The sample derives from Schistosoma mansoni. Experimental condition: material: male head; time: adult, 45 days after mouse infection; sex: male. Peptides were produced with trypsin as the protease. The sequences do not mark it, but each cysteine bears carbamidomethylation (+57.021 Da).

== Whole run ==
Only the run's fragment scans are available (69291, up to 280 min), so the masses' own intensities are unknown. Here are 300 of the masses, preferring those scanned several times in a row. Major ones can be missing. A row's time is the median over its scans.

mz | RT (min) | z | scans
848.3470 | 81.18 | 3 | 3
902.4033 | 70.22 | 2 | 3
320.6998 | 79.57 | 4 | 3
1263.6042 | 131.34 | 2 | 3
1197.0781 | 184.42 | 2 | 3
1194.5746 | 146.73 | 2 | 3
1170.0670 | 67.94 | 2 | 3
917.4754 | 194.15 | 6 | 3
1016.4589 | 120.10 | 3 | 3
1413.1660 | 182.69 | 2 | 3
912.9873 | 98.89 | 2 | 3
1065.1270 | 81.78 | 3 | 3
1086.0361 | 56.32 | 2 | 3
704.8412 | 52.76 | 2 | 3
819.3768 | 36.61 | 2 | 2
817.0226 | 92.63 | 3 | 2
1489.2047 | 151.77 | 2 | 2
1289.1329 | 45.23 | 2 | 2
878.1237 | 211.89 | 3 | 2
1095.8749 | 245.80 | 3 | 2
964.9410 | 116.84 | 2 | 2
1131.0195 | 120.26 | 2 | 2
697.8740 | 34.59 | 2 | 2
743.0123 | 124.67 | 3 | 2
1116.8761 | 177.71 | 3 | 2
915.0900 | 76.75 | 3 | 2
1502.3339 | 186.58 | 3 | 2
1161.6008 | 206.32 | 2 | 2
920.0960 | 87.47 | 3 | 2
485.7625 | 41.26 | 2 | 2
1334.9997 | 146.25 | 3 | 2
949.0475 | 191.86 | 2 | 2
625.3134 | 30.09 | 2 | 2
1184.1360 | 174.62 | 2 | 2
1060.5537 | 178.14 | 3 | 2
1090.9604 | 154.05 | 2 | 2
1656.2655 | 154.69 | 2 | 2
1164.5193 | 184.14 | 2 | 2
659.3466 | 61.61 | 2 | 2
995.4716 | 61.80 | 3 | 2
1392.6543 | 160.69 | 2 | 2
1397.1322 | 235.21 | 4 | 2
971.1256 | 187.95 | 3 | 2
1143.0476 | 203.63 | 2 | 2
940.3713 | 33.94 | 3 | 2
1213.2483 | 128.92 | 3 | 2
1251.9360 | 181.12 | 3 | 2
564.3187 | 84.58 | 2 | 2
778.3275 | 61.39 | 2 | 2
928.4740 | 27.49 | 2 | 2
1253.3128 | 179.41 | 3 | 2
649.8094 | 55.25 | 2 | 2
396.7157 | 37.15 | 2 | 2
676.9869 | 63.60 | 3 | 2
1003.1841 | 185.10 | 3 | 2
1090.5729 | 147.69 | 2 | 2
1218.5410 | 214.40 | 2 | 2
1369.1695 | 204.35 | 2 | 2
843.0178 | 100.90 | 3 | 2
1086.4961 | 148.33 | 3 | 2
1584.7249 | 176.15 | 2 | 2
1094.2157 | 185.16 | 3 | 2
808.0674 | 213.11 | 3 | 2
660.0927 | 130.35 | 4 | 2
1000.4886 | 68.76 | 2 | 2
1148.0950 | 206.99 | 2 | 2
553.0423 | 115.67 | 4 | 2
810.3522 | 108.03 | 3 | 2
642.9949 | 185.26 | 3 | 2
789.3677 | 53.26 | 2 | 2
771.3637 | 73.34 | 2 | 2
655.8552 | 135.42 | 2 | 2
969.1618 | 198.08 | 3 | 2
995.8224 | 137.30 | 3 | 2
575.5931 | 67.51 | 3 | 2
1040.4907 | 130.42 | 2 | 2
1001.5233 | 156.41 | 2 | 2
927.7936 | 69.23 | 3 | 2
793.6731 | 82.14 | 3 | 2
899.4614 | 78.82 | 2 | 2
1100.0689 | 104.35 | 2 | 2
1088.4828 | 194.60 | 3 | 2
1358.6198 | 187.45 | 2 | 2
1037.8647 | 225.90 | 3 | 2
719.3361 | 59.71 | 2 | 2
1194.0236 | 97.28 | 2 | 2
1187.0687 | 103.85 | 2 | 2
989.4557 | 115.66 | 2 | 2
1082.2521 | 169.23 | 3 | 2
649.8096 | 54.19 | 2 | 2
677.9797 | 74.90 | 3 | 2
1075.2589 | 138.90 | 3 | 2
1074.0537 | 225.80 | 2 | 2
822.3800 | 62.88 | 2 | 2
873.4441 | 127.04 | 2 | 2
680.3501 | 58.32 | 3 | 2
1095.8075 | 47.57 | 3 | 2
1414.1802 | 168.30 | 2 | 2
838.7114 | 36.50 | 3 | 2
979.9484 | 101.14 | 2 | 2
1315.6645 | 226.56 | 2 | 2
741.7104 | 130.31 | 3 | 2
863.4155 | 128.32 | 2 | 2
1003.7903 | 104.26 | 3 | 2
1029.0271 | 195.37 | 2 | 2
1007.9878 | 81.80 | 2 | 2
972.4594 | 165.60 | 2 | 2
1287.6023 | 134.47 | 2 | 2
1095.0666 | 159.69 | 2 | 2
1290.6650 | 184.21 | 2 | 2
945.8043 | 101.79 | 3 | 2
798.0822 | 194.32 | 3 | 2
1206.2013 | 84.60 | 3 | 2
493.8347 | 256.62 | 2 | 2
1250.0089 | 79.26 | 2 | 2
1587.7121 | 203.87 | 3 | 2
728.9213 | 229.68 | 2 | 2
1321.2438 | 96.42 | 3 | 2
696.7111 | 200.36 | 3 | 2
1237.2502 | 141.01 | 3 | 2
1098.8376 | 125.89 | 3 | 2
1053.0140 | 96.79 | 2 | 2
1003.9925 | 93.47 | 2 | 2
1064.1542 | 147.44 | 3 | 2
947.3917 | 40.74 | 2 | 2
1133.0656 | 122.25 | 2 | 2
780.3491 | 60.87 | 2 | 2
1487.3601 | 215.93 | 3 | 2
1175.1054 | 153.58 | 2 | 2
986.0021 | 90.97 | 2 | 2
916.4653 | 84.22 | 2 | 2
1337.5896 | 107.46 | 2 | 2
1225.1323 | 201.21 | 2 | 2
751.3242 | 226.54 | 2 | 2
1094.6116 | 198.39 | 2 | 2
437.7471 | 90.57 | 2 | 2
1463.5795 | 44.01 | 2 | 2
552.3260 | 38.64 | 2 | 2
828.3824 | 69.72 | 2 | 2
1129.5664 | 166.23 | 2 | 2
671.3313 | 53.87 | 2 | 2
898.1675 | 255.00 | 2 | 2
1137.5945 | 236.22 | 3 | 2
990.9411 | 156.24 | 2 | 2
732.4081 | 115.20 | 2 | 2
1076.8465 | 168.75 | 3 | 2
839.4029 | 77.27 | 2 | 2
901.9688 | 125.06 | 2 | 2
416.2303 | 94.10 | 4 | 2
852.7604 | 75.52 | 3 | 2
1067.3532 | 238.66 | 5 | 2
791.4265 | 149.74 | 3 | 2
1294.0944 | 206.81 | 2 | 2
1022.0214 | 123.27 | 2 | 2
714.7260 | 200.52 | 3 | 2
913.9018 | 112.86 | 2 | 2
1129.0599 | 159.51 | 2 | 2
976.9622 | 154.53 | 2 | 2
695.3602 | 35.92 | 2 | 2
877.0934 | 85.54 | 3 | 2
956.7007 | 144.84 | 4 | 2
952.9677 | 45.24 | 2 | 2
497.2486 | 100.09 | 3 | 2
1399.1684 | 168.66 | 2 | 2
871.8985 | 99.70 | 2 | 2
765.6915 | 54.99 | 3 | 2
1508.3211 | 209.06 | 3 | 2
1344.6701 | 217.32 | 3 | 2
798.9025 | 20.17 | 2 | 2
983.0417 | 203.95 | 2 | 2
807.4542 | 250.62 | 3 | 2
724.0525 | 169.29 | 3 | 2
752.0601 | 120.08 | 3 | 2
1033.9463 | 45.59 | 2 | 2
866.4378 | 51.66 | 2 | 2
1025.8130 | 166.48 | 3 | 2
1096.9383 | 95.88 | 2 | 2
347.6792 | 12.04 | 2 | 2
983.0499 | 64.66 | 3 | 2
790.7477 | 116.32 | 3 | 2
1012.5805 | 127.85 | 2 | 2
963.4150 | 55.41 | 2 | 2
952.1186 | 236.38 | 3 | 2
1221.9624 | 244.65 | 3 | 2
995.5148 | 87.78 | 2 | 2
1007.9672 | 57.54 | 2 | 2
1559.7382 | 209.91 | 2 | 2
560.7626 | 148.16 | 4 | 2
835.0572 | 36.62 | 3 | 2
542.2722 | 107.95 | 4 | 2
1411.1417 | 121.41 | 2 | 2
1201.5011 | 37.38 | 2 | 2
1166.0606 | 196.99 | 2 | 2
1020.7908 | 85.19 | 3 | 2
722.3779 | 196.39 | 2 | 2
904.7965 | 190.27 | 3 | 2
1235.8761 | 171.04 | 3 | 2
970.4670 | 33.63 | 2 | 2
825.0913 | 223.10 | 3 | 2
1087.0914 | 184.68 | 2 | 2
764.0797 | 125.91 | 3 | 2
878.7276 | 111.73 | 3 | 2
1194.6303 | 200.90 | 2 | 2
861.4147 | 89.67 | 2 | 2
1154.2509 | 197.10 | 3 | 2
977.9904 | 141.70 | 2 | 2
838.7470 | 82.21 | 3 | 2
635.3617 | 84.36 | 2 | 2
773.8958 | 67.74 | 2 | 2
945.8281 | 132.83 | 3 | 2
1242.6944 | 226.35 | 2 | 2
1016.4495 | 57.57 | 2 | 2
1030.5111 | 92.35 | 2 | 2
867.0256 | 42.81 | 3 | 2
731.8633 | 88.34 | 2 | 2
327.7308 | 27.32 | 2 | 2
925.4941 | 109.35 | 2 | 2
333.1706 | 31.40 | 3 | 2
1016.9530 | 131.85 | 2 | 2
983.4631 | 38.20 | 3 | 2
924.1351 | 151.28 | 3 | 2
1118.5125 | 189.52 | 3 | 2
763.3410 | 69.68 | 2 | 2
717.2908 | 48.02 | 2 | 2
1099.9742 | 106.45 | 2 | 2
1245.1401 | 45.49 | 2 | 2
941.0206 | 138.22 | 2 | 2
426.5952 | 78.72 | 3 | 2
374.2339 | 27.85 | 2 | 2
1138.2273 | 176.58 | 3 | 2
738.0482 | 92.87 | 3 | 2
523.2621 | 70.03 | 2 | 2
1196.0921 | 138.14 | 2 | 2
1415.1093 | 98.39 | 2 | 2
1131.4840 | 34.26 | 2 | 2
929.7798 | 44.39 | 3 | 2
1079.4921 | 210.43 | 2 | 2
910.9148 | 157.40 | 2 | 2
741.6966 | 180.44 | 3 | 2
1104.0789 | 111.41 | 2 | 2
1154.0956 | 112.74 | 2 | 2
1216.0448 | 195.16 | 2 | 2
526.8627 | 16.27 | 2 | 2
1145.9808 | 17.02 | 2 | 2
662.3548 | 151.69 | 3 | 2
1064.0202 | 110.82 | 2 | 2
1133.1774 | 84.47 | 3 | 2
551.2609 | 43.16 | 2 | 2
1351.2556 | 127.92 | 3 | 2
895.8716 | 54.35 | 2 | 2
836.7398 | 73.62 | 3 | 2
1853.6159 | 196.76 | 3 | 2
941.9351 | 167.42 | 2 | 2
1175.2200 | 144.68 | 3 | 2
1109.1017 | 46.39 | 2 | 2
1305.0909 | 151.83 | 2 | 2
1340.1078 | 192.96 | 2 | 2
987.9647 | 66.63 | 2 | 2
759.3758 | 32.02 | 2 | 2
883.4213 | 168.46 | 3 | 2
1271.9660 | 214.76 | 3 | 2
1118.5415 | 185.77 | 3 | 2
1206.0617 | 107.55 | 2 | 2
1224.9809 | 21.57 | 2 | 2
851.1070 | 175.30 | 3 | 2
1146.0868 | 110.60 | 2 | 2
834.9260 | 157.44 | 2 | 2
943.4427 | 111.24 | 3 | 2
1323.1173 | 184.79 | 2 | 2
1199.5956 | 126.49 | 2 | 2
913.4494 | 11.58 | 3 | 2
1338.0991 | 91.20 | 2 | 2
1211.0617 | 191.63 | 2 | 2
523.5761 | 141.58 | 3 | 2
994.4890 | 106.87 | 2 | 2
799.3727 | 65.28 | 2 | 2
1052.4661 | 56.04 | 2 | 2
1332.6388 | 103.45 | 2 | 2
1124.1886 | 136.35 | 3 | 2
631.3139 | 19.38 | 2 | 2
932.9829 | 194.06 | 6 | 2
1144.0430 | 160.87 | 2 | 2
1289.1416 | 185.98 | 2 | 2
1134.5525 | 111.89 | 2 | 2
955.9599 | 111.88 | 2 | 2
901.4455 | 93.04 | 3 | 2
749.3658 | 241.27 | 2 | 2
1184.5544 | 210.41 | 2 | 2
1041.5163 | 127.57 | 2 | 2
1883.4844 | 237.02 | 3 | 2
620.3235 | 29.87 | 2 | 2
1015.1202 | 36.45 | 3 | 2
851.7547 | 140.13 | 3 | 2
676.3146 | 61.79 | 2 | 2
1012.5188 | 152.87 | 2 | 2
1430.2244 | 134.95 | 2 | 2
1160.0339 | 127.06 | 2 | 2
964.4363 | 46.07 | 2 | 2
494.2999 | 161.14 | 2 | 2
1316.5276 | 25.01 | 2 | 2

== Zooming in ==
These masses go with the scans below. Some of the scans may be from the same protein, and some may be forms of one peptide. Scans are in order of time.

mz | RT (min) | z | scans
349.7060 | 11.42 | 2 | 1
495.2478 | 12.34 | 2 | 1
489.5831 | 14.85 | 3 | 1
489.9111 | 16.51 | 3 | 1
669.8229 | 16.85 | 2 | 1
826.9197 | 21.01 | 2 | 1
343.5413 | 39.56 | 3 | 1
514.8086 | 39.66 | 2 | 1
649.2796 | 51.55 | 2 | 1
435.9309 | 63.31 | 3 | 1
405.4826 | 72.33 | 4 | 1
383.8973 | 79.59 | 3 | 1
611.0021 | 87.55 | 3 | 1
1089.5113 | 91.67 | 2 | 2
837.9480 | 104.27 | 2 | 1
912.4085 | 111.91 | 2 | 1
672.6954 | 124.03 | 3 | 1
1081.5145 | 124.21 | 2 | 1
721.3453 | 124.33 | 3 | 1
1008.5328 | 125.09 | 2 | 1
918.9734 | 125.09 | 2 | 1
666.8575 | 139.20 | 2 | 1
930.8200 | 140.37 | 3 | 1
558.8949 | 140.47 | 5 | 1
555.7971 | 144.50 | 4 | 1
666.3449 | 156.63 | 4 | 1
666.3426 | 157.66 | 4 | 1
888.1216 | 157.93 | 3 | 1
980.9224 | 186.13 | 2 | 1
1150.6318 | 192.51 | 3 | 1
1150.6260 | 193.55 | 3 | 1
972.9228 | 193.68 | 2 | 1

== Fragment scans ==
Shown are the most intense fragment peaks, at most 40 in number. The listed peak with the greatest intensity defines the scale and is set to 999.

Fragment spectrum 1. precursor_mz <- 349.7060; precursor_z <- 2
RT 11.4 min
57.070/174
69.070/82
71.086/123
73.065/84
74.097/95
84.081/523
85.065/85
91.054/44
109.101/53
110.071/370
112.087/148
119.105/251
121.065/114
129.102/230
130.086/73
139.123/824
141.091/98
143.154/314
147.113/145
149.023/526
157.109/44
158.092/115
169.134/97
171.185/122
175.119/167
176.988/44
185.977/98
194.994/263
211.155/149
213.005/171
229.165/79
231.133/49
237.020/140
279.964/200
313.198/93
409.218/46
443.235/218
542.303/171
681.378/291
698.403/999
First choice: RVGPGGR
Estimated confidence: 90%
Runners-up: none found
Protein: Paramyosin (P06198)
Ion assignments: 112.087 (R-NH3 immonium); 157.109 (y1-H2O); 158.092 (y1-NH3); 175.119 (y1); 313.198 (b3); 443.235 (y5); 542.303 (y6); 698.403 (parent)

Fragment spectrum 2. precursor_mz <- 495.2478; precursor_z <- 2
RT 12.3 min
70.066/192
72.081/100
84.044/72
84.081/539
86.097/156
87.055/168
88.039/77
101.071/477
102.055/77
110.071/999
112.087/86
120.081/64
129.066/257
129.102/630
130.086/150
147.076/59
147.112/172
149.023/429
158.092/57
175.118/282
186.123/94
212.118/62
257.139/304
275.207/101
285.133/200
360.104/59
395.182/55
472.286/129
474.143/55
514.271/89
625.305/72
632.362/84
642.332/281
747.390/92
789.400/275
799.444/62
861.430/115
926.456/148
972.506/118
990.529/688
First choice: GANDDELKK
Estimated confidence: 99%
Runners-up: none found
Protein: DnaJ homolog subfamily B member 13 (G4VQD2)
Ion assignments: 84.044 (E-H2O immonium); 84.081 (K-NH3 immonium); 86.097 (L/I immonium); 87.055 (N immonium); 88.039 (D immonium); 101.071 (a2); 102.055 (E immonium); 129.066 (b2); 129.102 (y1-H2O); 130.086 (y1-NH3); 147.112 (y1); 275.207 (y2); 632.362 (y5); 747.390 (y6); 861.430 (y7)

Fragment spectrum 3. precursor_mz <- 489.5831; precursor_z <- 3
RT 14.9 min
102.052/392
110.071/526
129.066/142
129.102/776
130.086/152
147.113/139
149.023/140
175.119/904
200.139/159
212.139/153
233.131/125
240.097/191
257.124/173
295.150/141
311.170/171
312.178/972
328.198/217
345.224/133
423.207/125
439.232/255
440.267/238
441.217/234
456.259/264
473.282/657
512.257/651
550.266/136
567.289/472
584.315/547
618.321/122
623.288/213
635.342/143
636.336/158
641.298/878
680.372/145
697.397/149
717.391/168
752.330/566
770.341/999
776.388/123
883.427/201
First choice: KAQQQIEEAEHR
Estimated confidence: 99%
Runners-up: none found
Protein: Paramyosin (P06198)
Ion assignments: 110.071 (H immonium); 175.119 (y1); 200.139 (b2); 257.124 (int QQ); 295.150 (y2-NH3); 311.170 (b3-NH3); 312.178 (y2); 328.198 (b3); 423.207 (y3-H2O); 439.232 (b4-NH3); 441.217 (y3); 456.259 (b4); 512.257 (y4); 567.289 (b5-NH3); 584.315 (b5); 623.288 (y5-H2O); 641.298 (y5); 680.372 (b6-NH3); 697.397 (b6); 752.330 (y6-H2O); 770.341 (y6); 883.427 (y7)

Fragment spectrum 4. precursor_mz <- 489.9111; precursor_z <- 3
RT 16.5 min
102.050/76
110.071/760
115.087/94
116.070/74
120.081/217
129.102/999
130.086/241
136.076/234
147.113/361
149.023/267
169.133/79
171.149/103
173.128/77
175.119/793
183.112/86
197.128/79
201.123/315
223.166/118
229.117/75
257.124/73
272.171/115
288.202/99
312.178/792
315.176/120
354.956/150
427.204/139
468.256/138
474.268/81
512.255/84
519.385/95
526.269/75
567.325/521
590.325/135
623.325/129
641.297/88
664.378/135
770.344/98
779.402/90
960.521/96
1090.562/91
First choice: KAQQ(deam)QIEEAEHR
Estimated confidence: 30%
Runners-up: KAQQQ(deam)IEEAEHR (25%); KAQ(deam)QQIEEAEHR (25%)
The fragments leave the site open.
Protein: Paramyosin (P06198), if the peptide is right
Ion assignments, assuming the first: 110.071 (H immonium); 175.119 (y1); 183.112 (b2-NH3); 312.178 (y2); 512.255 (y4); 641.297 (y5); 770.344 (y6)

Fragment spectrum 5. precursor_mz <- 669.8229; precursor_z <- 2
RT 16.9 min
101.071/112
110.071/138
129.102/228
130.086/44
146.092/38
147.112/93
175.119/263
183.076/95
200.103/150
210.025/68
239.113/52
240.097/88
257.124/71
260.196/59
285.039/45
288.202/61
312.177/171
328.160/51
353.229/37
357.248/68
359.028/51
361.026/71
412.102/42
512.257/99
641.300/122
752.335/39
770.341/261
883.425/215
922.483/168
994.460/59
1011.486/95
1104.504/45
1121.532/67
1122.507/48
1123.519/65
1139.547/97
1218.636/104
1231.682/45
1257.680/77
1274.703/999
Relative to scan 3, this peptide measures about 128.10 Da lighter. Recurring here: that scan's y1, y2, y4, y5, y6 and y7. Moved by the same mass: scan 3's b3 to 200.103 (b2 here), b4 to 328.160 (b3 here).
First choice: AQQQIEEAEHR
Estimated confidence: 99%
Runners-up: none found
Protein: Paramyosin (P06198)
Ion assignments: 101.071 (Q immonium); 110.071 (H immonium); 175.119 (y1); 183.076 (b2-NH3); 200.103 (b2); 257.124 (int QQ); 312.177 (y2); 328.160 (b3); 512.257 (y4); 641.300 (y5); 752.335 (y6-H2O); 770.341 (y6); 883.425 (y7); 994.460 (y8-NH3); 1011.486 (y8); 1121.532 (y9-H2O); 1122.507 (y9-NH3); 1123.519 (y9-NH3+i); 1139.547 (y9)

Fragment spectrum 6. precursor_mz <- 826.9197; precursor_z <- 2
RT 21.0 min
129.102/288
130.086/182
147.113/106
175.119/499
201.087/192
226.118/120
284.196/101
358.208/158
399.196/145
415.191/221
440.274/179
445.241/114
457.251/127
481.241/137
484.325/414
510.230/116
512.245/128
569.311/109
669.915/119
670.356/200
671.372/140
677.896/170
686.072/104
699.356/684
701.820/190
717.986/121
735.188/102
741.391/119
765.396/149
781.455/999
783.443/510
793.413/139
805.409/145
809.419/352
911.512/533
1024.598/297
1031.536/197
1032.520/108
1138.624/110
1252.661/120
First choice: EAAENNLQITEHKR
Estimated confidence: 99%
Runners-up: none found
Protein: Paramyosin (P06198)
Ion assignments: 175.119 (y1); 201.087 (b2); 440.274 (y3); 481.241 (int ITEH); 569.311 (y4); 670.356 (y5); 783.443 (y6); 911.512 (y7); 1024.598 (y8); 1138.624 (y9); 1252.661 (y10)

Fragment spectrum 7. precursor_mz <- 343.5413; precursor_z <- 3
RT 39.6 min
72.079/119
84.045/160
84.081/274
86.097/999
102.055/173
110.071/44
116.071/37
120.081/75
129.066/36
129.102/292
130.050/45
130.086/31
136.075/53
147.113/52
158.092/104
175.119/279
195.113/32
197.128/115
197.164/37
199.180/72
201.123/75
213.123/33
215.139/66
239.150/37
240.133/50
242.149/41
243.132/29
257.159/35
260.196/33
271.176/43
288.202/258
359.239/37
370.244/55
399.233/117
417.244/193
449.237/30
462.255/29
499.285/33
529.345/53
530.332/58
First choice: KQLEIEIR
Estimated confidence: 99%
Runners-up: none found
Protein: Paramyosin (P06198)
Ion assignments: 84.045 (E-H2O immonium); 84.081 (K-NH3 immonium); 86.097 (L/I immonium); 102.055 (E immonium); 120.081 (b2-H2O^2); 158.092 (y1-NH3); 175.119 (y1); 215.139 (int LE-CO); 239.150 (b2-H2O); 240.133 (b2-NH3); 242.149 (int QL); 243.132 (int LE); 257.159 (b2); 271.176 (y2-NH3); 288.202 (y2); 370.244 (b3); 399.233 (y3-H2O); 417.244 (y3); 499.285 (b4); 530.332 (y4)

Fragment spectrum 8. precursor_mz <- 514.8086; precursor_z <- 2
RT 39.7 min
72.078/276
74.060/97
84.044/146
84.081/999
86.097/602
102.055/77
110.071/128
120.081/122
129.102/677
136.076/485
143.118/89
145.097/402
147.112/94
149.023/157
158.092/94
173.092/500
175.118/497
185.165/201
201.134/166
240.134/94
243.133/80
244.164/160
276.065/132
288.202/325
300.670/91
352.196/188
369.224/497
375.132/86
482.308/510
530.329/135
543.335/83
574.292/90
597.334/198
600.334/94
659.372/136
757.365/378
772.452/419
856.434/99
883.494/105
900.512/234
Same neutral mass as scan 7, in a different charge state and at about the same time. The peaks in common include that scan's y1, y2 and y4.
First choice: KQLEIEIR
Estimated confidence: 99%
Runners-up: none found
Protein: Paramyosin (P06198)
Ion assignments: 84.044 (E-H2O immonium); 84.081 (K-NH3 immonium); 86.097 (L/I immonium); 102.055 (E immonium); 158.092 (y1-NH3); 175.118 (y1); 240.134 (b2-NH3); 288.202 (y2); 530.329 (y4); 659.372 (y5); 772.452 (y6); 883.494 (y7-NH3); 900.512 (y7)

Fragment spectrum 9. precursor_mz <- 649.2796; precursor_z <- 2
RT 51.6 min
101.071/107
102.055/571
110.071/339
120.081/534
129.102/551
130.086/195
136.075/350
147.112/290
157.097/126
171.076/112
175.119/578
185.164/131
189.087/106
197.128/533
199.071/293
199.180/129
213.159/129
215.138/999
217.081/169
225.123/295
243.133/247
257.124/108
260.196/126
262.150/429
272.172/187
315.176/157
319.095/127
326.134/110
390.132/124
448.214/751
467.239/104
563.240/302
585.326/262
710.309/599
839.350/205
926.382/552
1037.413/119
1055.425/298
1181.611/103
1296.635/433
First choice: ELESEFDGESR
Estimated confidence: 99%
Runners-up: none found
Protein: Paramyosin (P06198)
Ion assignments: 102.055 (a1); 120.081 (F immonium); 175.119 (y1); 189.087 (int ES-CO); 199.071 (int ES-H2O); 215.138 (a2); 217.081 (int ES); 225.123 (b2-H2O); 243.133 (b2); 262.150 (y2); 448.214 (y4); 563.240 (y5); 710.309 (y6); 839.350 (y7); 926.382 (y8); 1037.413 (y9-H2O); 1055.425 (y9)

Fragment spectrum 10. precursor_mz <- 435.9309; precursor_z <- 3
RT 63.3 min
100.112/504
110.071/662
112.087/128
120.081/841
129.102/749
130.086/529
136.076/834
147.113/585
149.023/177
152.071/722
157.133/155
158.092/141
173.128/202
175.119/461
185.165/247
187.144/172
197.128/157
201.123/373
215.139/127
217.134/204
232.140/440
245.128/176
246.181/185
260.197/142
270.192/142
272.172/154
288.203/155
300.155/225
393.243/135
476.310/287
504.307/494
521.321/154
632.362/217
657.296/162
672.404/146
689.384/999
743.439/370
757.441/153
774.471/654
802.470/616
First choice: RIPHQGLPFLK
Estimated confidence: 99%
Runners-up: none found
Protein: DnaJ homolog subfamily B member 13 (G4VQD2)
Ion assignments: 110.071 (H immonium); 112.087 (R-NH3 immonium); 120.081 (F immonium); 129.102 (y1-H2O); 130.086 (y1-NH3); 147.113 (y1); 175.119 (b3-H2O^2); 217.134 (int PF-CO); 245.128 (int PF); 260.197 (y2); 270.192 (b2); 476.310 (a4); 504.307 (b4); 632.362 (b5); 689.384 (b6); 774.471 (a7); 802.470 (b7)

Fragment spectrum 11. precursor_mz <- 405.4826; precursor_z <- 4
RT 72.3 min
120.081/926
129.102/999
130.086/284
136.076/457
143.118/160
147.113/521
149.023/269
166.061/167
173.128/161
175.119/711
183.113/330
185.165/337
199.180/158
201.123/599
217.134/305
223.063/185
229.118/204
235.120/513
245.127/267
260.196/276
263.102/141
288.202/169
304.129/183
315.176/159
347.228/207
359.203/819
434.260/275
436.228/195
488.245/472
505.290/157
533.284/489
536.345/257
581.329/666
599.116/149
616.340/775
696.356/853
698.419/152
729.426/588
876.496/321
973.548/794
First choice: IPHQGLPFLKEPSR
Estimated confidence: 99%
Runners-up: none found
Protein: DnaJ homolog subfamily B member 13 (G4VQD2)
Ion assignments: 120.081 (F immonium); 175.119 (y1); 235.120 (int PH); 245.127 (y2-NH3); 315.176 (b6-NH3^2); 359.203 (y3); 436.228 (int HQGL); 488.245 (y4); 505.290 (a5); 533.284 (b5); 616.340 (y5); 729.426 (y6); 876.496 (y7); 973.548 (y8)

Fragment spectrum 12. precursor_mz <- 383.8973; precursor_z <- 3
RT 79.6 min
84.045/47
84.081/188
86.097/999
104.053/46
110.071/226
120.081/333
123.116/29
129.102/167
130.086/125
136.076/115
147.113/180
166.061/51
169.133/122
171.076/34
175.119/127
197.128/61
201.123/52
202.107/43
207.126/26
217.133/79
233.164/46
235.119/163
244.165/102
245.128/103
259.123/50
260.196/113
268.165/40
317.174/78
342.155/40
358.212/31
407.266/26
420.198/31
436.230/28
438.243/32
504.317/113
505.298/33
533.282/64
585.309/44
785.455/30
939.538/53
Against scan 10, this peptide measures about 156.10 Da lighter. The peaks in common include scan 10's y1 and y2. Moved by the same mass: that scan's b6 to 533.282 (b5 here).
First choice: IPHQGLPFLK
Estimated confidence: 99%
Runners-up: none found
Protein: DnaJ homolog subfamily B member 13 (G4VQD2)
Ion assignments: 84.045 (Q-NH3 immonium); 84.081 (K-NH3 immonium); 86.097 (L/I immonium); 110.071 (H immonium); 120.081 (F immonium); 129.102 (y1-H2O); 130.086 (y1-NH3); 147.113 (y1); 217.133 (int PF-CO); 235.119 (int PH); 245.128 (int PF); 260.196 (y2); 268.165 (y7^3); 358.212 (int LPF); 407.266 (y3); 420.198 (int PHQG); 436.230 (int HQGL); 504.317 (y4); 533.282 (b5); 785.455 (y7-NH3); 939.538 (y8)

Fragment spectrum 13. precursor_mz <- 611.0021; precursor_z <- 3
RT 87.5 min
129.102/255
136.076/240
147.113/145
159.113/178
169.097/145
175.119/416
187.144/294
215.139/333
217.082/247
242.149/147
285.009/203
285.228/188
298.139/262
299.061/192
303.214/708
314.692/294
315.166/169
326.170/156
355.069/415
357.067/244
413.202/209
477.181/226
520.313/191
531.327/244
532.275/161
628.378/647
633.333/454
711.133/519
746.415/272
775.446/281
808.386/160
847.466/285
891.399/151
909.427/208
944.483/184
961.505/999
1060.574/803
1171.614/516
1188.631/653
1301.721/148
First choice: VSELTIQVNTLTNDKR
Estimated confidence: 99%
Runners-up: none found
Protein: Paramyosin (P06198)
Ion assignments: 159.113 (a2); 169.097 (b2-H2O); 175.119 (y1); 187.144 (int LT-CO); 215.139 (int LT); 217.082 (int SE); 242.149 (int IQ); 298.139 (b3-H2O); 303.214 (y2); 315.166 (int VNT); 633.333 (y5); 746.415 (y6); 847.466 (y7); 944.483 (y8-NH3); 961.505 (y8); 1060.574 (y9); 1171.614 (y10-NH3); 1188.631 (y10); 1301.721 (y11)

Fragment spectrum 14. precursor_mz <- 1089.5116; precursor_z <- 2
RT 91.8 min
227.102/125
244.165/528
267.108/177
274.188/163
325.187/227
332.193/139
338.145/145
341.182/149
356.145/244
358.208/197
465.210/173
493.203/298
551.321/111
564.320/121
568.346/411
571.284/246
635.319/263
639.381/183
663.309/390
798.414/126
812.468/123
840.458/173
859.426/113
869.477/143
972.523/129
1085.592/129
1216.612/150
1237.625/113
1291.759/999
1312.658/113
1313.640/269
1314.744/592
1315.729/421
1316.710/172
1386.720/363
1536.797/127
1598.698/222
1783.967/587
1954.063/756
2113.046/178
First choice: RLEGDIGVM(ox)QADMDDAINAK
Estimated confidence: 45%
Runners-up: RLEGDIGVMQADM(ox)DDAINAK (15%)
The fragments leave the site open.
Protein: Paramyosin (P06198), if the peptide is right
Ion assignments, assuming the first: 332.193 (y3); 571.284 (b5); 812.468 (a8); 840.458 (b8); 1237.625 (b12-CH4SO)

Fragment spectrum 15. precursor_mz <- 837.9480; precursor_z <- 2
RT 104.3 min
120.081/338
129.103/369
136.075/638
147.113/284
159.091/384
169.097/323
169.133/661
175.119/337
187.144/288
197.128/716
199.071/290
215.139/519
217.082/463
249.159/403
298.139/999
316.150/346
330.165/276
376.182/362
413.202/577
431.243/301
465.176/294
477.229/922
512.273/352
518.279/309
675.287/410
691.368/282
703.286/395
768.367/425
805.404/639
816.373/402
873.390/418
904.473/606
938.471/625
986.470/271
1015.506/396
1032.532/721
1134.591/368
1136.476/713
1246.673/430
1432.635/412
Compared with scan 13, this peptide measures about 156.10 Da lighter. Moved by the same mass: scan 13's y2 to 147.113 (y1 here), y5 to 477.229 (y4 here), y7 to 691.368 (y6 here), y8 to 805.404 (y7 here), y9 to 904.473 (y8 here).
First choice: VSELTIQVNTLTNDK
Estimated confidence: 99%
Runners-up: none found
Protein: Paramyosin (P06198)
Ion assignments: 129.103 (y1-H2O); 147.113 (y1); 169.097 (b2-H2O); 298.139 (b3-H2O); 316.150 (b3); 330.165 (int SEL); 376.182 (y3); 477.229 (y4); 512.273 (b5-H2O); 691.368 (y6); 805.404 (y7); 904.473 (y8); 1015.506 (y9-NH3); 1032.532 (y9); 1246.673 (y11)
Probable second peptide in the scan: IYECHIGISSSEPVVASYSHFK, 3+, precursor 837.40. Ions: 431.243 (y3); 703.286 (b5); 768.367 (y6); 816.373 (b6); 873.390 (b7); 938.471 (y8); 986.470 (b8); 1134.591 (y10)

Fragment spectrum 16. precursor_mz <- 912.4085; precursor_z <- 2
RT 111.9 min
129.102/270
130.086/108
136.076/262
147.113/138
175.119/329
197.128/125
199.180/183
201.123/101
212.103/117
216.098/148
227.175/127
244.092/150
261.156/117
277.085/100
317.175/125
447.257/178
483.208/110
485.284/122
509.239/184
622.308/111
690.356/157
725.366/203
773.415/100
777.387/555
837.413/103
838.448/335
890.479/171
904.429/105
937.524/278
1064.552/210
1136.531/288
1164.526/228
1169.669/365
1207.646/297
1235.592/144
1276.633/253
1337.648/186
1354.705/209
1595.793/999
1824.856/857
First choice: (pyro)-QLEEM(ox)EEVSQITM(ox)NK
Estimated confidence: 90%
Runners-up: none found
Protein: Paramyosin (P06198)
Ion assignments: 129.102 (y1-H2O); 130.086 (y1-NH3); 147.113 (y1); 197.128 (a2); 261.156 (y2); 483.208 (b4); 509.239 (y4); 773.415 (y7-CH4SO); 837.413 (y7)
Probable second peptide in the scan: IIDQFGNVVLHNAVER, 2+, precursor 912.49. Ions: 175.119 (y1); 227.175 (b2); 725.366 (y6); 838.448 (y7); 937.524 (y8); 1207.646 (y11)

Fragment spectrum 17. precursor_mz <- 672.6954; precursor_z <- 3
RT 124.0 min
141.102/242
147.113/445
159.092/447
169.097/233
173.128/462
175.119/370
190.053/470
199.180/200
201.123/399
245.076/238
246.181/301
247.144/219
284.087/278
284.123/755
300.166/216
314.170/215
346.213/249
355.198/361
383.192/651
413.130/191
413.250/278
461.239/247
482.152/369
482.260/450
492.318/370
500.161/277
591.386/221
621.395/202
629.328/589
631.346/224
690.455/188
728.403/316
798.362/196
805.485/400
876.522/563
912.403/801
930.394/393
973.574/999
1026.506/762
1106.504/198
First choice: EGDESIKGNIPADVVFVVK
Estimated confidence: 99%
Runners-up: none found
Protein: DnaJ homolog subfamily B member 13 (G4VQD2)
Ion assignments: 147.113 (y1); 173.128 (y3^2); 246.181 (y2); 284.087 (b3-H2O); 284.123 (int PAD); 300.166 (int KGN); 314.170 (int DVV); 346.213 (int VVF); 383.192 (int PADV); 413.130 (b4-H2O); 413.250 (int IKGN); 461.239 (int DVVF); 482.260 (int PADVV); 492.318 (y4); 500.161 (b5-H2O); 591.386 (y5); 629.328 (int PADVVF); 690.455 (y6); 798.362 (b8-H2O); 805.485 (y7); 876.522 (y8); 912.403 (b9-H2O); 973.574 (y9)

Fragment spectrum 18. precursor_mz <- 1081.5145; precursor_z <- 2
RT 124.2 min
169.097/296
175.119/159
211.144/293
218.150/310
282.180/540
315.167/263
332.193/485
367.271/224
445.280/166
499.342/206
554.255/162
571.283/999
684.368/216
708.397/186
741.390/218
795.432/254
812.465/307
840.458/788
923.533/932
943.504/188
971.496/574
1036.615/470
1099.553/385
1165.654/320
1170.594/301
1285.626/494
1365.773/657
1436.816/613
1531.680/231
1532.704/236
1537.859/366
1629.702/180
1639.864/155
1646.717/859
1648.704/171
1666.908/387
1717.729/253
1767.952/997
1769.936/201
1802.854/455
First choice: RLEGDIGVMQADMDDAINAK
Estimated confidence: 99%
Runners-up: none found
Protein: Paramyosin (P06198)
Ion assignments: 218.150 (y2); 315.167 (y3-NH3); 332.193 (y3); 445.280 (y4); 554.255 (b5-NH3); 571.283 (b5); 684.368 (b6); 741.390 (b7); 812.465 (a8); 840.458 (b8); 943.504 (a9); 971.496 (b9); 1099.553 (b10); 1170.594 (b11); 1285.626 (b12); 1531.680 (b14); 1629.702 (b15-NH3); 1646.717 (b15)

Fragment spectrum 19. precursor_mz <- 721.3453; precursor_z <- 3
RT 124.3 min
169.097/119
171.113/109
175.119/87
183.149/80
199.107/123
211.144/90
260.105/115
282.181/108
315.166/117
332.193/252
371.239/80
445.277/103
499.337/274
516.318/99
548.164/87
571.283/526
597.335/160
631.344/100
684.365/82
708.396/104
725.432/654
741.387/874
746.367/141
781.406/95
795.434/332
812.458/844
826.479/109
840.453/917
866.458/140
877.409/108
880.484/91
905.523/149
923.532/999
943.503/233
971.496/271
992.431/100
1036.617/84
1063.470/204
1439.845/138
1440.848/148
Same neutral mass as scan 18, in a different charge state and at about the same time. Shared peaks include that scan's b5, b6, b7, b8, b9, y3 and y4.
First choice: RLEGDIGVMQADMDDAINAK
Estimated confidence: 99%
Runners-up: none found
Protein: Paramyosin (P06198)
Ion assignments: 171.113 (int IG); 260.105 (int MQ); 315.166 (y3-NH3); 332.193 (y3); 371.239 (a3); 445.277 (y4); 516.318 (y5); 571.283 (b5); 631.344 (y6); 684.365 (b6); 741.387 (b7); 746.367 (y7); 812.458 (a8); 840.453 (b8); 877.409 (y8); 943.503 (a9); 971.496 (b9); 992.431 (y9); 1063.470 (y10)
Probable second peptide in the scan: APLITETASLELPTPEPVRK, 3+, precursor 721.41. Ions: 169.097 (b2); 282.181 (b3); 499.337 (y4); 725.432 (y6); 826.479 (y7); 923.532 (y8); 1036.617 (y9)

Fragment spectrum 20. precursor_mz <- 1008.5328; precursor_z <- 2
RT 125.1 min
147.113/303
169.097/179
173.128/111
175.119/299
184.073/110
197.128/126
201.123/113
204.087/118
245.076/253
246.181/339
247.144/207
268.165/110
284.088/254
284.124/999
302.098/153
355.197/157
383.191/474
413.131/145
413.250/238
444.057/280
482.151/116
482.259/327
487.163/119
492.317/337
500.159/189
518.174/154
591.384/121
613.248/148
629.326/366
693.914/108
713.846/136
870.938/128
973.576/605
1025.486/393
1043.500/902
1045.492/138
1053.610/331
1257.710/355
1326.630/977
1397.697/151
The same neutral mass as scan 17, in a different charge state. Shared peaks include that scan's y1, y2, y4, y5 and y9.
First choice: EGDESIKGNIPADVVFVVK
Estimated confidence: 99%
Runners-up: none found
Protein: DnaJ homolog subfamily B member 13 (G4VQD2)
Ion assignments: 147.113 (y1); 169.097 (int PA); 173.128 (int SI-CO); 201.123 (int SI); 245.076 (int DE); 246.181 (y2); 247.144 (int VF); 284.088 (b3-H2O); 284.124 (int PAD); 302.098 (b3); 383.191 (int PADV); 413.131 (b4-H2O); 413.250 (int IKGN); 482.259 (int PADVV); 492.317 (y4); 500.159 (b5-H2O); 518.174 (b5); 591.384 (y5); 613.248 (b6-H2O); 629.326 (int PADVVF); 973.576 (y9); 1025.486 (b10-H2O); 1043.500 (b10); 1257.710 (y12); 1326.630 (b13)

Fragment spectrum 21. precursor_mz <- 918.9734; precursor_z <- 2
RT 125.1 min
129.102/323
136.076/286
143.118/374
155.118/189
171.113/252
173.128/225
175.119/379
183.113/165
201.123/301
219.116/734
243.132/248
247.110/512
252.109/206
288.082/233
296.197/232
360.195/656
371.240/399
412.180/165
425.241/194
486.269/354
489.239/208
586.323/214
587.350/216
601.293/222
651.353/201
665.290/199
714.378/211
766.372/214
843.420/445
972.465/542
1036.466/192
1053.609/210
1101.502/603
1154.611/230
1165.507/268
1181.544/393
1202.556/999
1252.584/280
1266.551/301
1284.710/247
First choice: M(ox)VLELQDLLDKTQM(ox)K
Estimated confidence: 90%
Runners-up: none found
Protein: Paramyosin (P06198)
Ion assignments: 129.102 (y1-H2O); 183.113 (b2-CH4SO); 219.116 (a2); 247.110 (b2); 296.197 (b3-CH4SO); 360.195 (b3); 425.241 (b4-CH4SO); 489.239 (b4); 587.350 (y5-CH4SO); 651.353 (y5); 766.372 (y6); 1284.710 (y11-CH4SO)
Probable second peptide in the scan: GLGDDLTEEEIDDM(ox)IR, 2+, precursor 918.91. Ions: 171.113 (b2); 175.119 (y1); 665.290 (y5); 1036.466 (y8); 1165.507 (y9); 1266.551 (y10)

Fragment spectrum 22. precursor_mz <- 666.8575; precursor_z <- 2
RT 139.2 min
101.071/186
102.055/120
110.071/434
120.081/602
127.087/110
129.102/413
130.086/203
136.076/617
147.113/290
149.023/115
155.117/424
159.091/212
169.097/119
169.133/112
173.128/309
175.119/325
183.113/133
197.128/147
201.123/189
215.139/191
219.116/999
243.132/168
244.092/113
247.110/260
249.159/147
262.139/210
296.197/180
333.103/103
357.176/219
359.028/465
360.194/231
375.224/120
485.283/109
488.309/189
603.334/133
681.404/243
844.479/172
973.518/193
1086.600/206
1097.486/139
Against scan 21, this peptide measures about 504.23 Da lighter. Shared peaks include scan 21's b2 and b3. Moved by the same mass: that scan's y6 to 262.139 (y2 here).
First choice: M(ox)VLELQDLLDK
Estimated confidence: 99%
Runners-up: none found
Protein: Paramyosin (P06198)
Ion assignments: 101.071 (Q immonium); 102.055 (E immonium); 129.102 (y1-H2O); 130.086 (y1-NH3); 147.113 (y1); 183.113 (b2-CH4SO); 219.116 (a2); 247.110 (b2); 262.139 (y2); 296.197 (b3-CH4SO); 357.176 (int LQD); 360.194 (b3); 375.224 (y3); 488.309 (y4); 603.334 (y5); 844.479 (y7); 973.518 (y8); 1086.600 (y9)

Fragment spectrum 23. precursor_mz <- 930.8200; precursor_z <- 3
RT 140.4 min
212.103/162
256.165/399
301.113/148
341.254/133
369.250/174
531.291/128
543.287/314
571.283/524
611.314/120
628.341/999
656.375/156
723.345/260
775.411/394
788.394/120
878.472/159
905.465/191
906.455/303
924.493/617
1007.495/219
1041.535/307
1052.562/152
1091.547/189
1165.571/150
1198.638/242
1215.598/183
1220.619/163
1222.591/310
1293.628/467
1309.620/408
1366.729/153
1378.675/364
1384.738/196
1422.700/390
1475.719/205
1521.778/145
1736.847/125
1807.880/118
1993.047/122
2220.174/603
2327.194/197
First choice: KAQQDPPIYHDLSVSLQDVLHGTTK
Estimated confidence: 90%
Runners-up: none found
Protein: DnaJ homolog subfamily B member 13 (G4VQD2)
Ion assignments: 543.287 (y5); 571.283 (b5); 656.375 (y6); 723.345 (int PPIYHD); 788.394 (b14-NH3^2); 878.472 (b8); 1041.535 (b9); 1198.638 (y11); 1293.628 (b11); 1366.729 (y13-H2O); 1384.738 (y13); 1475.719 (b13-H2O); 2220.174 (y20)

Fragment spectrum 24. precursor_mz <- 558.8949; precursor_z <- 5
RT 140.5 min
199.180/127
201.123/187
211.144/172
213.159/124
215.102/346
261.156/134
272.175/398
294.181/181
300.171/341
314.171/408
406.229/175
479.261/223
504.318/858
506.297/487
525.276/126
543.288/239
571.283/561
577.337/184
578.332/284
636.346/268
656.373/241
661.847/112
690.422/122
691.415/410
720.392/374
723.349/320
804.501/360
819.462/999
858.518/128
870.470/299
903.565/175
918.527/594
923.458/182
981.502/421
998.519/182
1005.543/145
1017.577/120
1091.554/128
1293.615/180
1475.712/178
The same neutral mass as scan 23, in a different charge state and at about the same time. Recurring here: that scan's b5, b11, y5 and y6.
First choice: KAQQDPPIYHDLSVSLQDVLHGTTK
Estimated confidence: 90%
Runners-up: none found
Protein: DnaJ homolog subfamily B member 13 (G4VQD2)
Ion assignments: 406.229 (y4); 525.276 (y5-H2O); 543.288 (y5); 571.283 (b5); 656.373 (y6); 723.349 (int PPIYHD); 870.470 (y8); 981.502 (y9-NH3); 998.519 (y9); 1293.615 (b11); 1475.712 (b13-H2O)

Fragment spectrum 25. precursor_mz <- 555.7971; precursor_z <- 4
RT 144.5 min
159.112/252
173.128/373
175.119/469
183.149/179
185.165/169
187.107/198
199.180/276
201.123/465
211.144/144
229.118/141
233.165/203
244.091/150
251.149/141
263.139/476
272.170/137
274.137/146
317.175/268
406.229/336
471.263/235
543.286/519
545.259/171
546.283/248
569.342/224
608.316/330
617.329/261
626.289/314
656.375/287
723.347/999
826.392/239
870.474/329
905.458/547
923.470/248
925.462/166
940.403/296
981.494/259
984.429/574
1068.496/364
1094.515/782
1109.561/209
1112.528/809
Compared with scan 24, the neutral mass is about 570.28 Da lighter. Shared peaks include scan 24's y4, y5, y6 and y8. Moved by the same mass: that scan's b11 to 723.347 (b6 here).
First choice: PPIYHDLSVSLQDVLHGTTK
Estimated confidence: 90%
Runners-up: none found
Protein: DnaJ homolog subfamily B member 13 (G4VQD2)
Ion assignments: 263.139 (y5-H2O^2); 406.229 (y4); 471.263 (b4); 543.286 (y5); 546.283 (b10-H2O^2); 608.316 (b5); 656.375 (y6); 723.347 (b6); 870.474 (y8); 905.458 (b8-H2O); 923.470 (b8); 981.494 (y9-NH3); 1109.561 (b10)

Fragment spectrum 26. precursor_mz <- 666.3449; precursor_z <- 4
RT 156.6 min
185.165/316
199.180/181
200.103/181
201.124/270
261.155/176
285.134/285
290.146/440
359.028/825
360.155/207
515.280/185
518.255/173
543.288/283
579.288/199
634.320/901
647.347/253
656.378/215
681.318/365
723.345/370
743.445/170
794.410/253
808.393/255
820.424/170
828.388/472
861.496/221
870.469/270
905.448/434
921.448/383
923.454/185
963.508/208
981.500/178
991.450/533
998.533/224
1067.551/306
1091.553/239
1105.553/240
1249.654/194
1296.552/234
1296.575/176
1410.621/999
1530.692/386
Relative to scan 24, the neutral mass is about 128.09 Da lighter. Shared peaks include scan 24's y5, y6, y8 and y9.
First choice: AQQDPPIYHDLSVSLQDVLHGTTK
Estimated confidence: 60%
Runners-up: none found
Protein: DnaJ homolog subfamily B member 13 (G4VQD2), if the peptide is right
Ion assignments: 200.103 (b2); 543.288 (y5); 656.378 (y6); 870.469 (y8); 981.500 (y9-NH3); 998.533 (y9)
Probable second peptide in the scan: HFGSYVTHETHNFIYFYLDDR, 4+, precursor 666.06. Ions: 285.134 (b2); 290.146 (y2); 518.255 (y4); 681.318 (y5); 828.388 (y6); 991.450 (y7); 1296.575 (b11); 1410.621 (b12)

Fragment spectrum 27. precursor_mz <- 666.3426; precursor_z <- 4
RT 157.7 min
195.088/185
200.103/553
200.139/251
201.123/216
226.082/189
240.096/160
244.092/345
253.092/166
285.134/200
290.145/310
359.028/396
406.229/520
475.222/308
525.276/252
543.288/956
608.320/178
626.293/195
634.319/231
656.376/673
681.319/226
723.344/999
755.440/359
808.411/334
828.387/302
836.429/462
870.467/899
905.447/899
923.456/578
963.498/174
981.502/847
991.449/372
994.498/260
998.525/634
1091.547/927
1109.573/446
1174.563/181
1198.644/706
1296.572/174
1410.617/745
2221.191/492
Relative to scan 24, the neutral mass is about 128.10 Da lighter. Recurring here: scan 24's y4, y5, y6, y8 and y9.
First choice: AQQDPPIYHDLSVSLQDVLHGTTK
Estimated confidence: 90%
Runners-up: none found
Protein: DnaJ homolog subfamily B member 13 (G4VQD2)
Ion assignments: 200.103 (b2); 406.229 (y4); 525.276 (y5-H2O); 543.288 (y5); 608.320 (int PPIYH); 626.293 (int PIYHD); 656.376 (y6); 723.344 (int PPIYHD); 755.440 (y7); 870.467 (y8); 981.502 (y9-NH3); 998.525 (y9); 1198.644 (y11)

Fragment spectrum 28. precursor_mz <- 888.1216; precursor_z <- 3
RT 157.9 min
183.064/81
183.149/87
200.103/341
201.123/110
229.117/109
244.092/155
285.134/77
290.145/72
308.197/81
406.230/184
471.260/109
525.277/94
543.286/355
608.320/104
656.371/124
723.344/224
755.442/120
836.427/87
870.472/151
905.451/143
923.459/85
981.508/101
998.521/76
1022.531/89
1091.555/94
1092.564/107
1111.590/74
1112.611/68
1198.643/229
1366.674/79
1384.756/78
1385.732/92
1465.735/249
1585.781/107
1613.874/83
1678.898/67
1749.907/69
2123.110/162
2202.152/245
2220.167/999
The same neutral mass as scan 27, at another charge and at about the same time. The peaks in common include that scan's b2, y4, y5, y6, y7, y8, y9 and y11.
First choice: AQQDPPIYHDLSVSLQDVLHGTTK
Estimated confidence: 99%
Runners-up: none found
Protein: DnaJ homolog subfamily B member 13 (G4VQD2)
Ion assignments: 200.103 (b2); 201.123 (int LS); 229.117 (int DL); 244.092 (int QD); 308.197 (int PPI); 406.230 (y4); 471.260 (int PPIY); 525.277 (y5-H2O); 543.286 (y5); 608.320 (int PPIYH); 656.371 (y6); 723.344 (int PPIYHD); 755.442 (y7); 870.472 (y8); 981.508 (y9-NH3); 998.521 (y9); 1198.643 (y11); 1384.756 (y13); 1749.907 (y16); 2123.110 (y19); 2202.152 (y20-H2O); 2220.167 (y20)

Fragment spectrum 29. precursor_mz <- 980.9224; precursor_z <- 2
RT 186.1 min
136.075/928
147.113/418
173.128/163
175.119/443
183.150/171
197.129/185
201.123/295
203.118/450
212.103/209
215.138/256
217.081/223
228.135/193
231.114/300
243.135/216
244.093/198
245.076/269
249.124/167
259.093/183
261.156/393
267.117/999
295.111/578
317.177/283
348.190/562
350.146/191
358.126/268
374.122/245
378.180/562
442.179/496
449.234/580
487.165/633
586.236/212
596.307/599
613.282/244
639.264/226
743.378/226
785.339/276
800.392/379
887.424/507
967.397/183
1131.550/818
First choice: M(ox)FFGTDDPFSGFFTSGGK
Estimated confidence: 99%
Runners-up: none found
Protein: DnaJ homolog subfamily B member 13 (G4VQD2)
Ion assignments: 147.113 (y1); 217.081 (int TD); 231.114 (b2-CH4SO); 249.124 (int FT); 261.156 (y3); 267.117 (a2); 295.111 (b2); 348.190 (y4); 378.180 (b3-CH4SO); 442.179 (b3); 449.234 (y5); 596.307 (y6); 743.378 (y7); 800.392 (y8); 887.424 (y9); 1131.550 (y11)

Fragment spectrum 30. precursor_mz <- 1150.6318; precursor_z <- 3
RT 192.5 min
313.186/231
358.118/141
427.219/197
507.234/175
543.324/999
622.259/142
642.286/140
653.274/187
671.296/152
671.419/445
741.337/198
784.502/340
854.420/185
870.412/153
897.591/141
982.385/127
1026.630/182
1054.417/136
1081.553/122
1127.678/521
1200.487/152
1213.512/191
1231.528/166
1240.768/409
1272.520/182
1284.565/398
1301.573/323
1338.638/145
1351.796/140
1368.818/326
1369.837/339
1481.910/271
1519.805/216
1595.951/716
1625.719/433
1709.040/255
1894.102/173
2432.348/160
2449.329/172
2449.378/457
First choice: QALCGGTISIPTIDEGQINIQLTEIIKPGITR
Estimated confidence: 90%
Runners-up: none found
Protein: DnaJ homolog subfamily B member 13 (G4VQD2)
Ion assignments: 313.186 (b3); 427.219 (int PTID); 543.324 (y5); 671.419 (y6); 784.502 (y7); 870.412 (b9-H2O); 897.591 (y8); 1026.630 (y9); 1127.678 (y10); 1240.768 (y11); 1351.796 (y12-NH3); 1368.818 (y12); 1481.910 (y13); 1595.951 (y14); 1709.040 (y15); 1894.102 (y17); 2432.348 (y22-NH3); 2449.378 (y22)
Probable second peptide in the scan: QTFTGHESDINAIIFFPSGLAFATGSDDATCR, 3+, precursor 1149.53. Ions: 507.234 (y4); 622.259 (y5); 982.385 (y9); 1200.487 (y11); 1301.573 (b12); 1625.719 (y16)

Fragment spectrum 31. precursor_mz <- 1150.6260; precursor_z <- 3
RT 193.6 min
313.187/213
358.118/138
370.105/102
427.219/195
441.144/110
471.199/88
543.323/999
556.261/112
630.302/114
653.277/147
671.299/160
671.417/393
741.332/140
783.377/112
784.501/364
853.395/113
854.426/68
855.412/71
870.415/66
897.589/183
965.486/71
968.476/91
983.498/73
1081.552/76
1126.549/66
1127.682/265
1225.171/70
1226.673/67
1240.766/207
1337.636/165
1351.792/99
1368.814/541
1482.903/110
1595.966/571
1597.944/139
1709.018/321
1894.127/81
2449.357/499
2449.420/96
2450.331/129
The same precursor as scan 30. Recurring here: that scan's y8, y10, y11, y12, y14, y15, y17 and y22.
First choice: QALCGGTISIPTIDEGQINIQLTEIIKPGITR
Estimated confidence: 90%
Runners-up: none found
Protein: DnaJ homolog subfamily B member 13 (G4VQD2)
Ion assignments: 313.187 (b3); 427.219 (int PTID); 543.323 (y5); 556.261 (int PTIDE); 671.417 (y6); 783.377 (b8-H2O); 784.501 (y7); 870.415 (b9-H2O); 897.589 (y8); 983.498 (b10-H2O); 1081.552 (b11-NH3); 1127.682 (y10); 1225.171 (y22^2); 1240.766 (y11); 1351.792 (y12-NH3); 1368.814 (y12); 1595.966 (y14); 1709.018 (y15); 1894.127 (y17); 2449.357 (y22)

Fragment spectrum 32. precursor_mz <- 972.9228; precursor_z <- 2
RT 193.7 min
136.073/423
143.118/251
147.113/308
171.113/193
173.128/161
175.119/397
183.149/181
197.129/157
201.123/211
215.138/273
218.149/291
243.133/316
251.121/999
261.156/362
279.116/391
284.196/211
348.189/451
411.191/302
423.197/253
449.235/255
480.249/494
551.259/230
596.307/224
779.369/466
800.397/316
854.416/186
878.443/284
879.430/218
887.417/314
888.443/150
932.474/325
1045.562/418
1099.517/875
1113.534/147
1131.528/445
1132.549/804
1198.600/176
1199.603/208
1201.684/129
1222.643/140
Relative to scan 29, the neutral mass is about 16.00 Da lighter. Shared peaks include scan 29's y1, y3, y4, y5, y6, y8, y9 and y11. Moved by the same mass: that scan's b2 to 279.116.
First choice: MFFGTDDPFSGFFTSGGK
Estimated confidence: 99%
Runners-up: none found
Protein: DnaJ homolog subfamily B member 13 (G4VQD2)
Ion assignments: 147.113 (y1); 251.121 (a2); 261.156 (y3); 279.116 (b2); 348.189 (y4); 449.235 (y5); 596.307 (y6); 800.397 (y8); 887.417 (y9); 1113.534 (y11-H2O); 1131.528 (y11)

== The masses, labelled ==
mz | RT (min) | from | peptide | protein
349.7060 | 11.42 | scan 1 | RVGPGGR | Paramyosin (P06198)
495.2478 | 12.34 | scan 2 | GANDDELKK | DnaJ homolog subfamily B member 13 (G4VQD2)
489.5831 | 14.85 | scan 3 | KAQQQIEEAEHR | Paramyosin (P06198)
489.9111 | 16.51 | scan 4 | KAQQ(deam)QIEEAEHR (only a guess) | Paramyosin (P06198), if the peptide is right
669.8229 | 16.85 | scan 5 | AQQQIEEAEHR | Paramyosin (P06198)
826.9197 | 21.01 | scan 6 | EAAENNLQITEHKR | Paramyosin (P06198)
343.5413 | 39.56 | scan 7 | KQLEIEIR | Paramyosin (P06198)
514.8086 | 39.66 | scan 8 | KQLEIEIR | Paramyosin (P06198)
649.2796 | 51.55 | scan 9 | ELESEFDGESR | Paramyosin (P06198)
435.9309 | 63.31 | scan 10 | RIPHQGLPFLK | DnaJ homolog subfamily B member 13 (G4VQD2)
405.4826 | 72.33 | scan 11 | IPHQGLPFLKEPSR | DnaJ homolog subfamily B member 13 (G4VQD2)
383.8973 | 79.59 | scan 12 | IPHQGLPFLK | DnaJ homolog subfamily B member 13 (G4VQD2)
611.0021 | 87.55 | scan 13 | VSELTIQVNTLTNDKR | Paramyosin (P06198)
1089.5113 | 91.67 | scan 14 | RLEGDIGVM(ox)QADMDDAINAK (only a guess) | Paramyosin (P06198), if the peptide is right
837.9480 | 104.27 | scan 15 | VSELTIQVNTLTNDK | Paramyosin (P06198)
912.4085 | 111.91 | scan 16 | (pyro)-QLEEM(ox)EEVSQITM(ox)NK | Paramyosin (P06198)
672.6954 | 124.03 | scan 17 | EGDESIKGNIPADVVFVVK | DnaJ homolog subfamily B member 13 (G4VQD2)
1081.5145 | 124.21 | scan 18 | RLEGDIGVMQADMDDAINAK | Paramyosin (P06198)
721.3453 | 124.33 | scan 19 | RLEGDIGVMQADMDDAINAK | Paramyosin (P06198)
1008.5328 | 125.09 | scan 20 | EGDESIKGNIPADVVFVVK | DnaJ homolog subfamily B member 13 (G4VQD2)
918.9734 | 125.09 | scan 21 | M(ox)VLELQDLLDKTQM(ox)K | Paramyosin (P06198)
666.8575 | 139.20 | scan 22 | M(ox)VLELQDLLDK | Paramyosin (P06198)
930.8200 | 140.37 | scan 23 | KAQQDPPIYHDLSVSLQDVLHGTTK | DnaJ homolog subfamily B member 13 (G4VQD2)
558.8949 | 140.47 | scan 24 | KAQQDPPIYHDLSVSLQDVLHGTTK | DnaJ homolog subfamily B member 13 (G4VQD2)
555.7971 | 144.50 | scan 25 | PPIYHDLSVSLQDVLHGTTK | DnaJ homolog subfamily B member 13 (G4VQD2)
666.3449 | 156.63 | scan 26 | AQQDPPIYHDLSVSLQDVLHGTTK (uncertain) | DnaJ homolog subfamily B member 13 (G4VQD2), if the peptide is right
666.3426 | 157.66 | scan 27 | AQQDPPIYHDLSVSLQDVLHGTTK | DnaJ homolog subfamily B member 13 (G4VQD2)
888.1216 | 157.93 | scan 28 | AQQDPPIYHDLSVSLQDVLHGTTK | DnaJ homolog subfamily B member 13 (G4VQD2)
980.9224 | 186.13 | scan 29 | M(ox)FFGTDDPFSGFFTSGGK | DnaJ homolog subfamily B member 13 (G4VQD2)
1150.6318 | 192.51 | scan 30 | QALCGGTISIPTIDEGQINIQLTEIIKPGITR | DnaJ homolog subfamily B member 13 (G4VQD2)
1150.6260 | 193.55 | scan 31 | QALCGGTISIPTIDEGQINIQLTEIIKPGITR | DnaJ homolog subfamily B member 13 (G4VQD2)
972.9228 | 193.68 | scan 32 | MFFGTDDPFSGFFTSGGK | DnaJ homolog subfamily B member 13 (G4VQD2)

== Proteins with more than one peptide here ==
- Scans 1, 3, 5, 6, 7, 8, 9, 13, 15, 16, 18, 19, 21 and 22: 12 peptides of Paramyosin (P06198). These scans cover residues 582-595, 630-665, 701-708, 738-748, 777-791, 798-812, 815-826 and 838-844 of its 866 residues. Scans 4 and 14 may belong here too.
- Scans 2, 10, 11, 12, 17, 20, 23, 24, 25, 27, 28, 29, 30, 31 and 32: 10 peptides of DnaJ homolog subfamily B member 13 (G4VQD2). These scans cover residues 14-22, 99-116, 151-175, 217-235 and 259-305 of its 335 residues. Scan 26 may belong here too.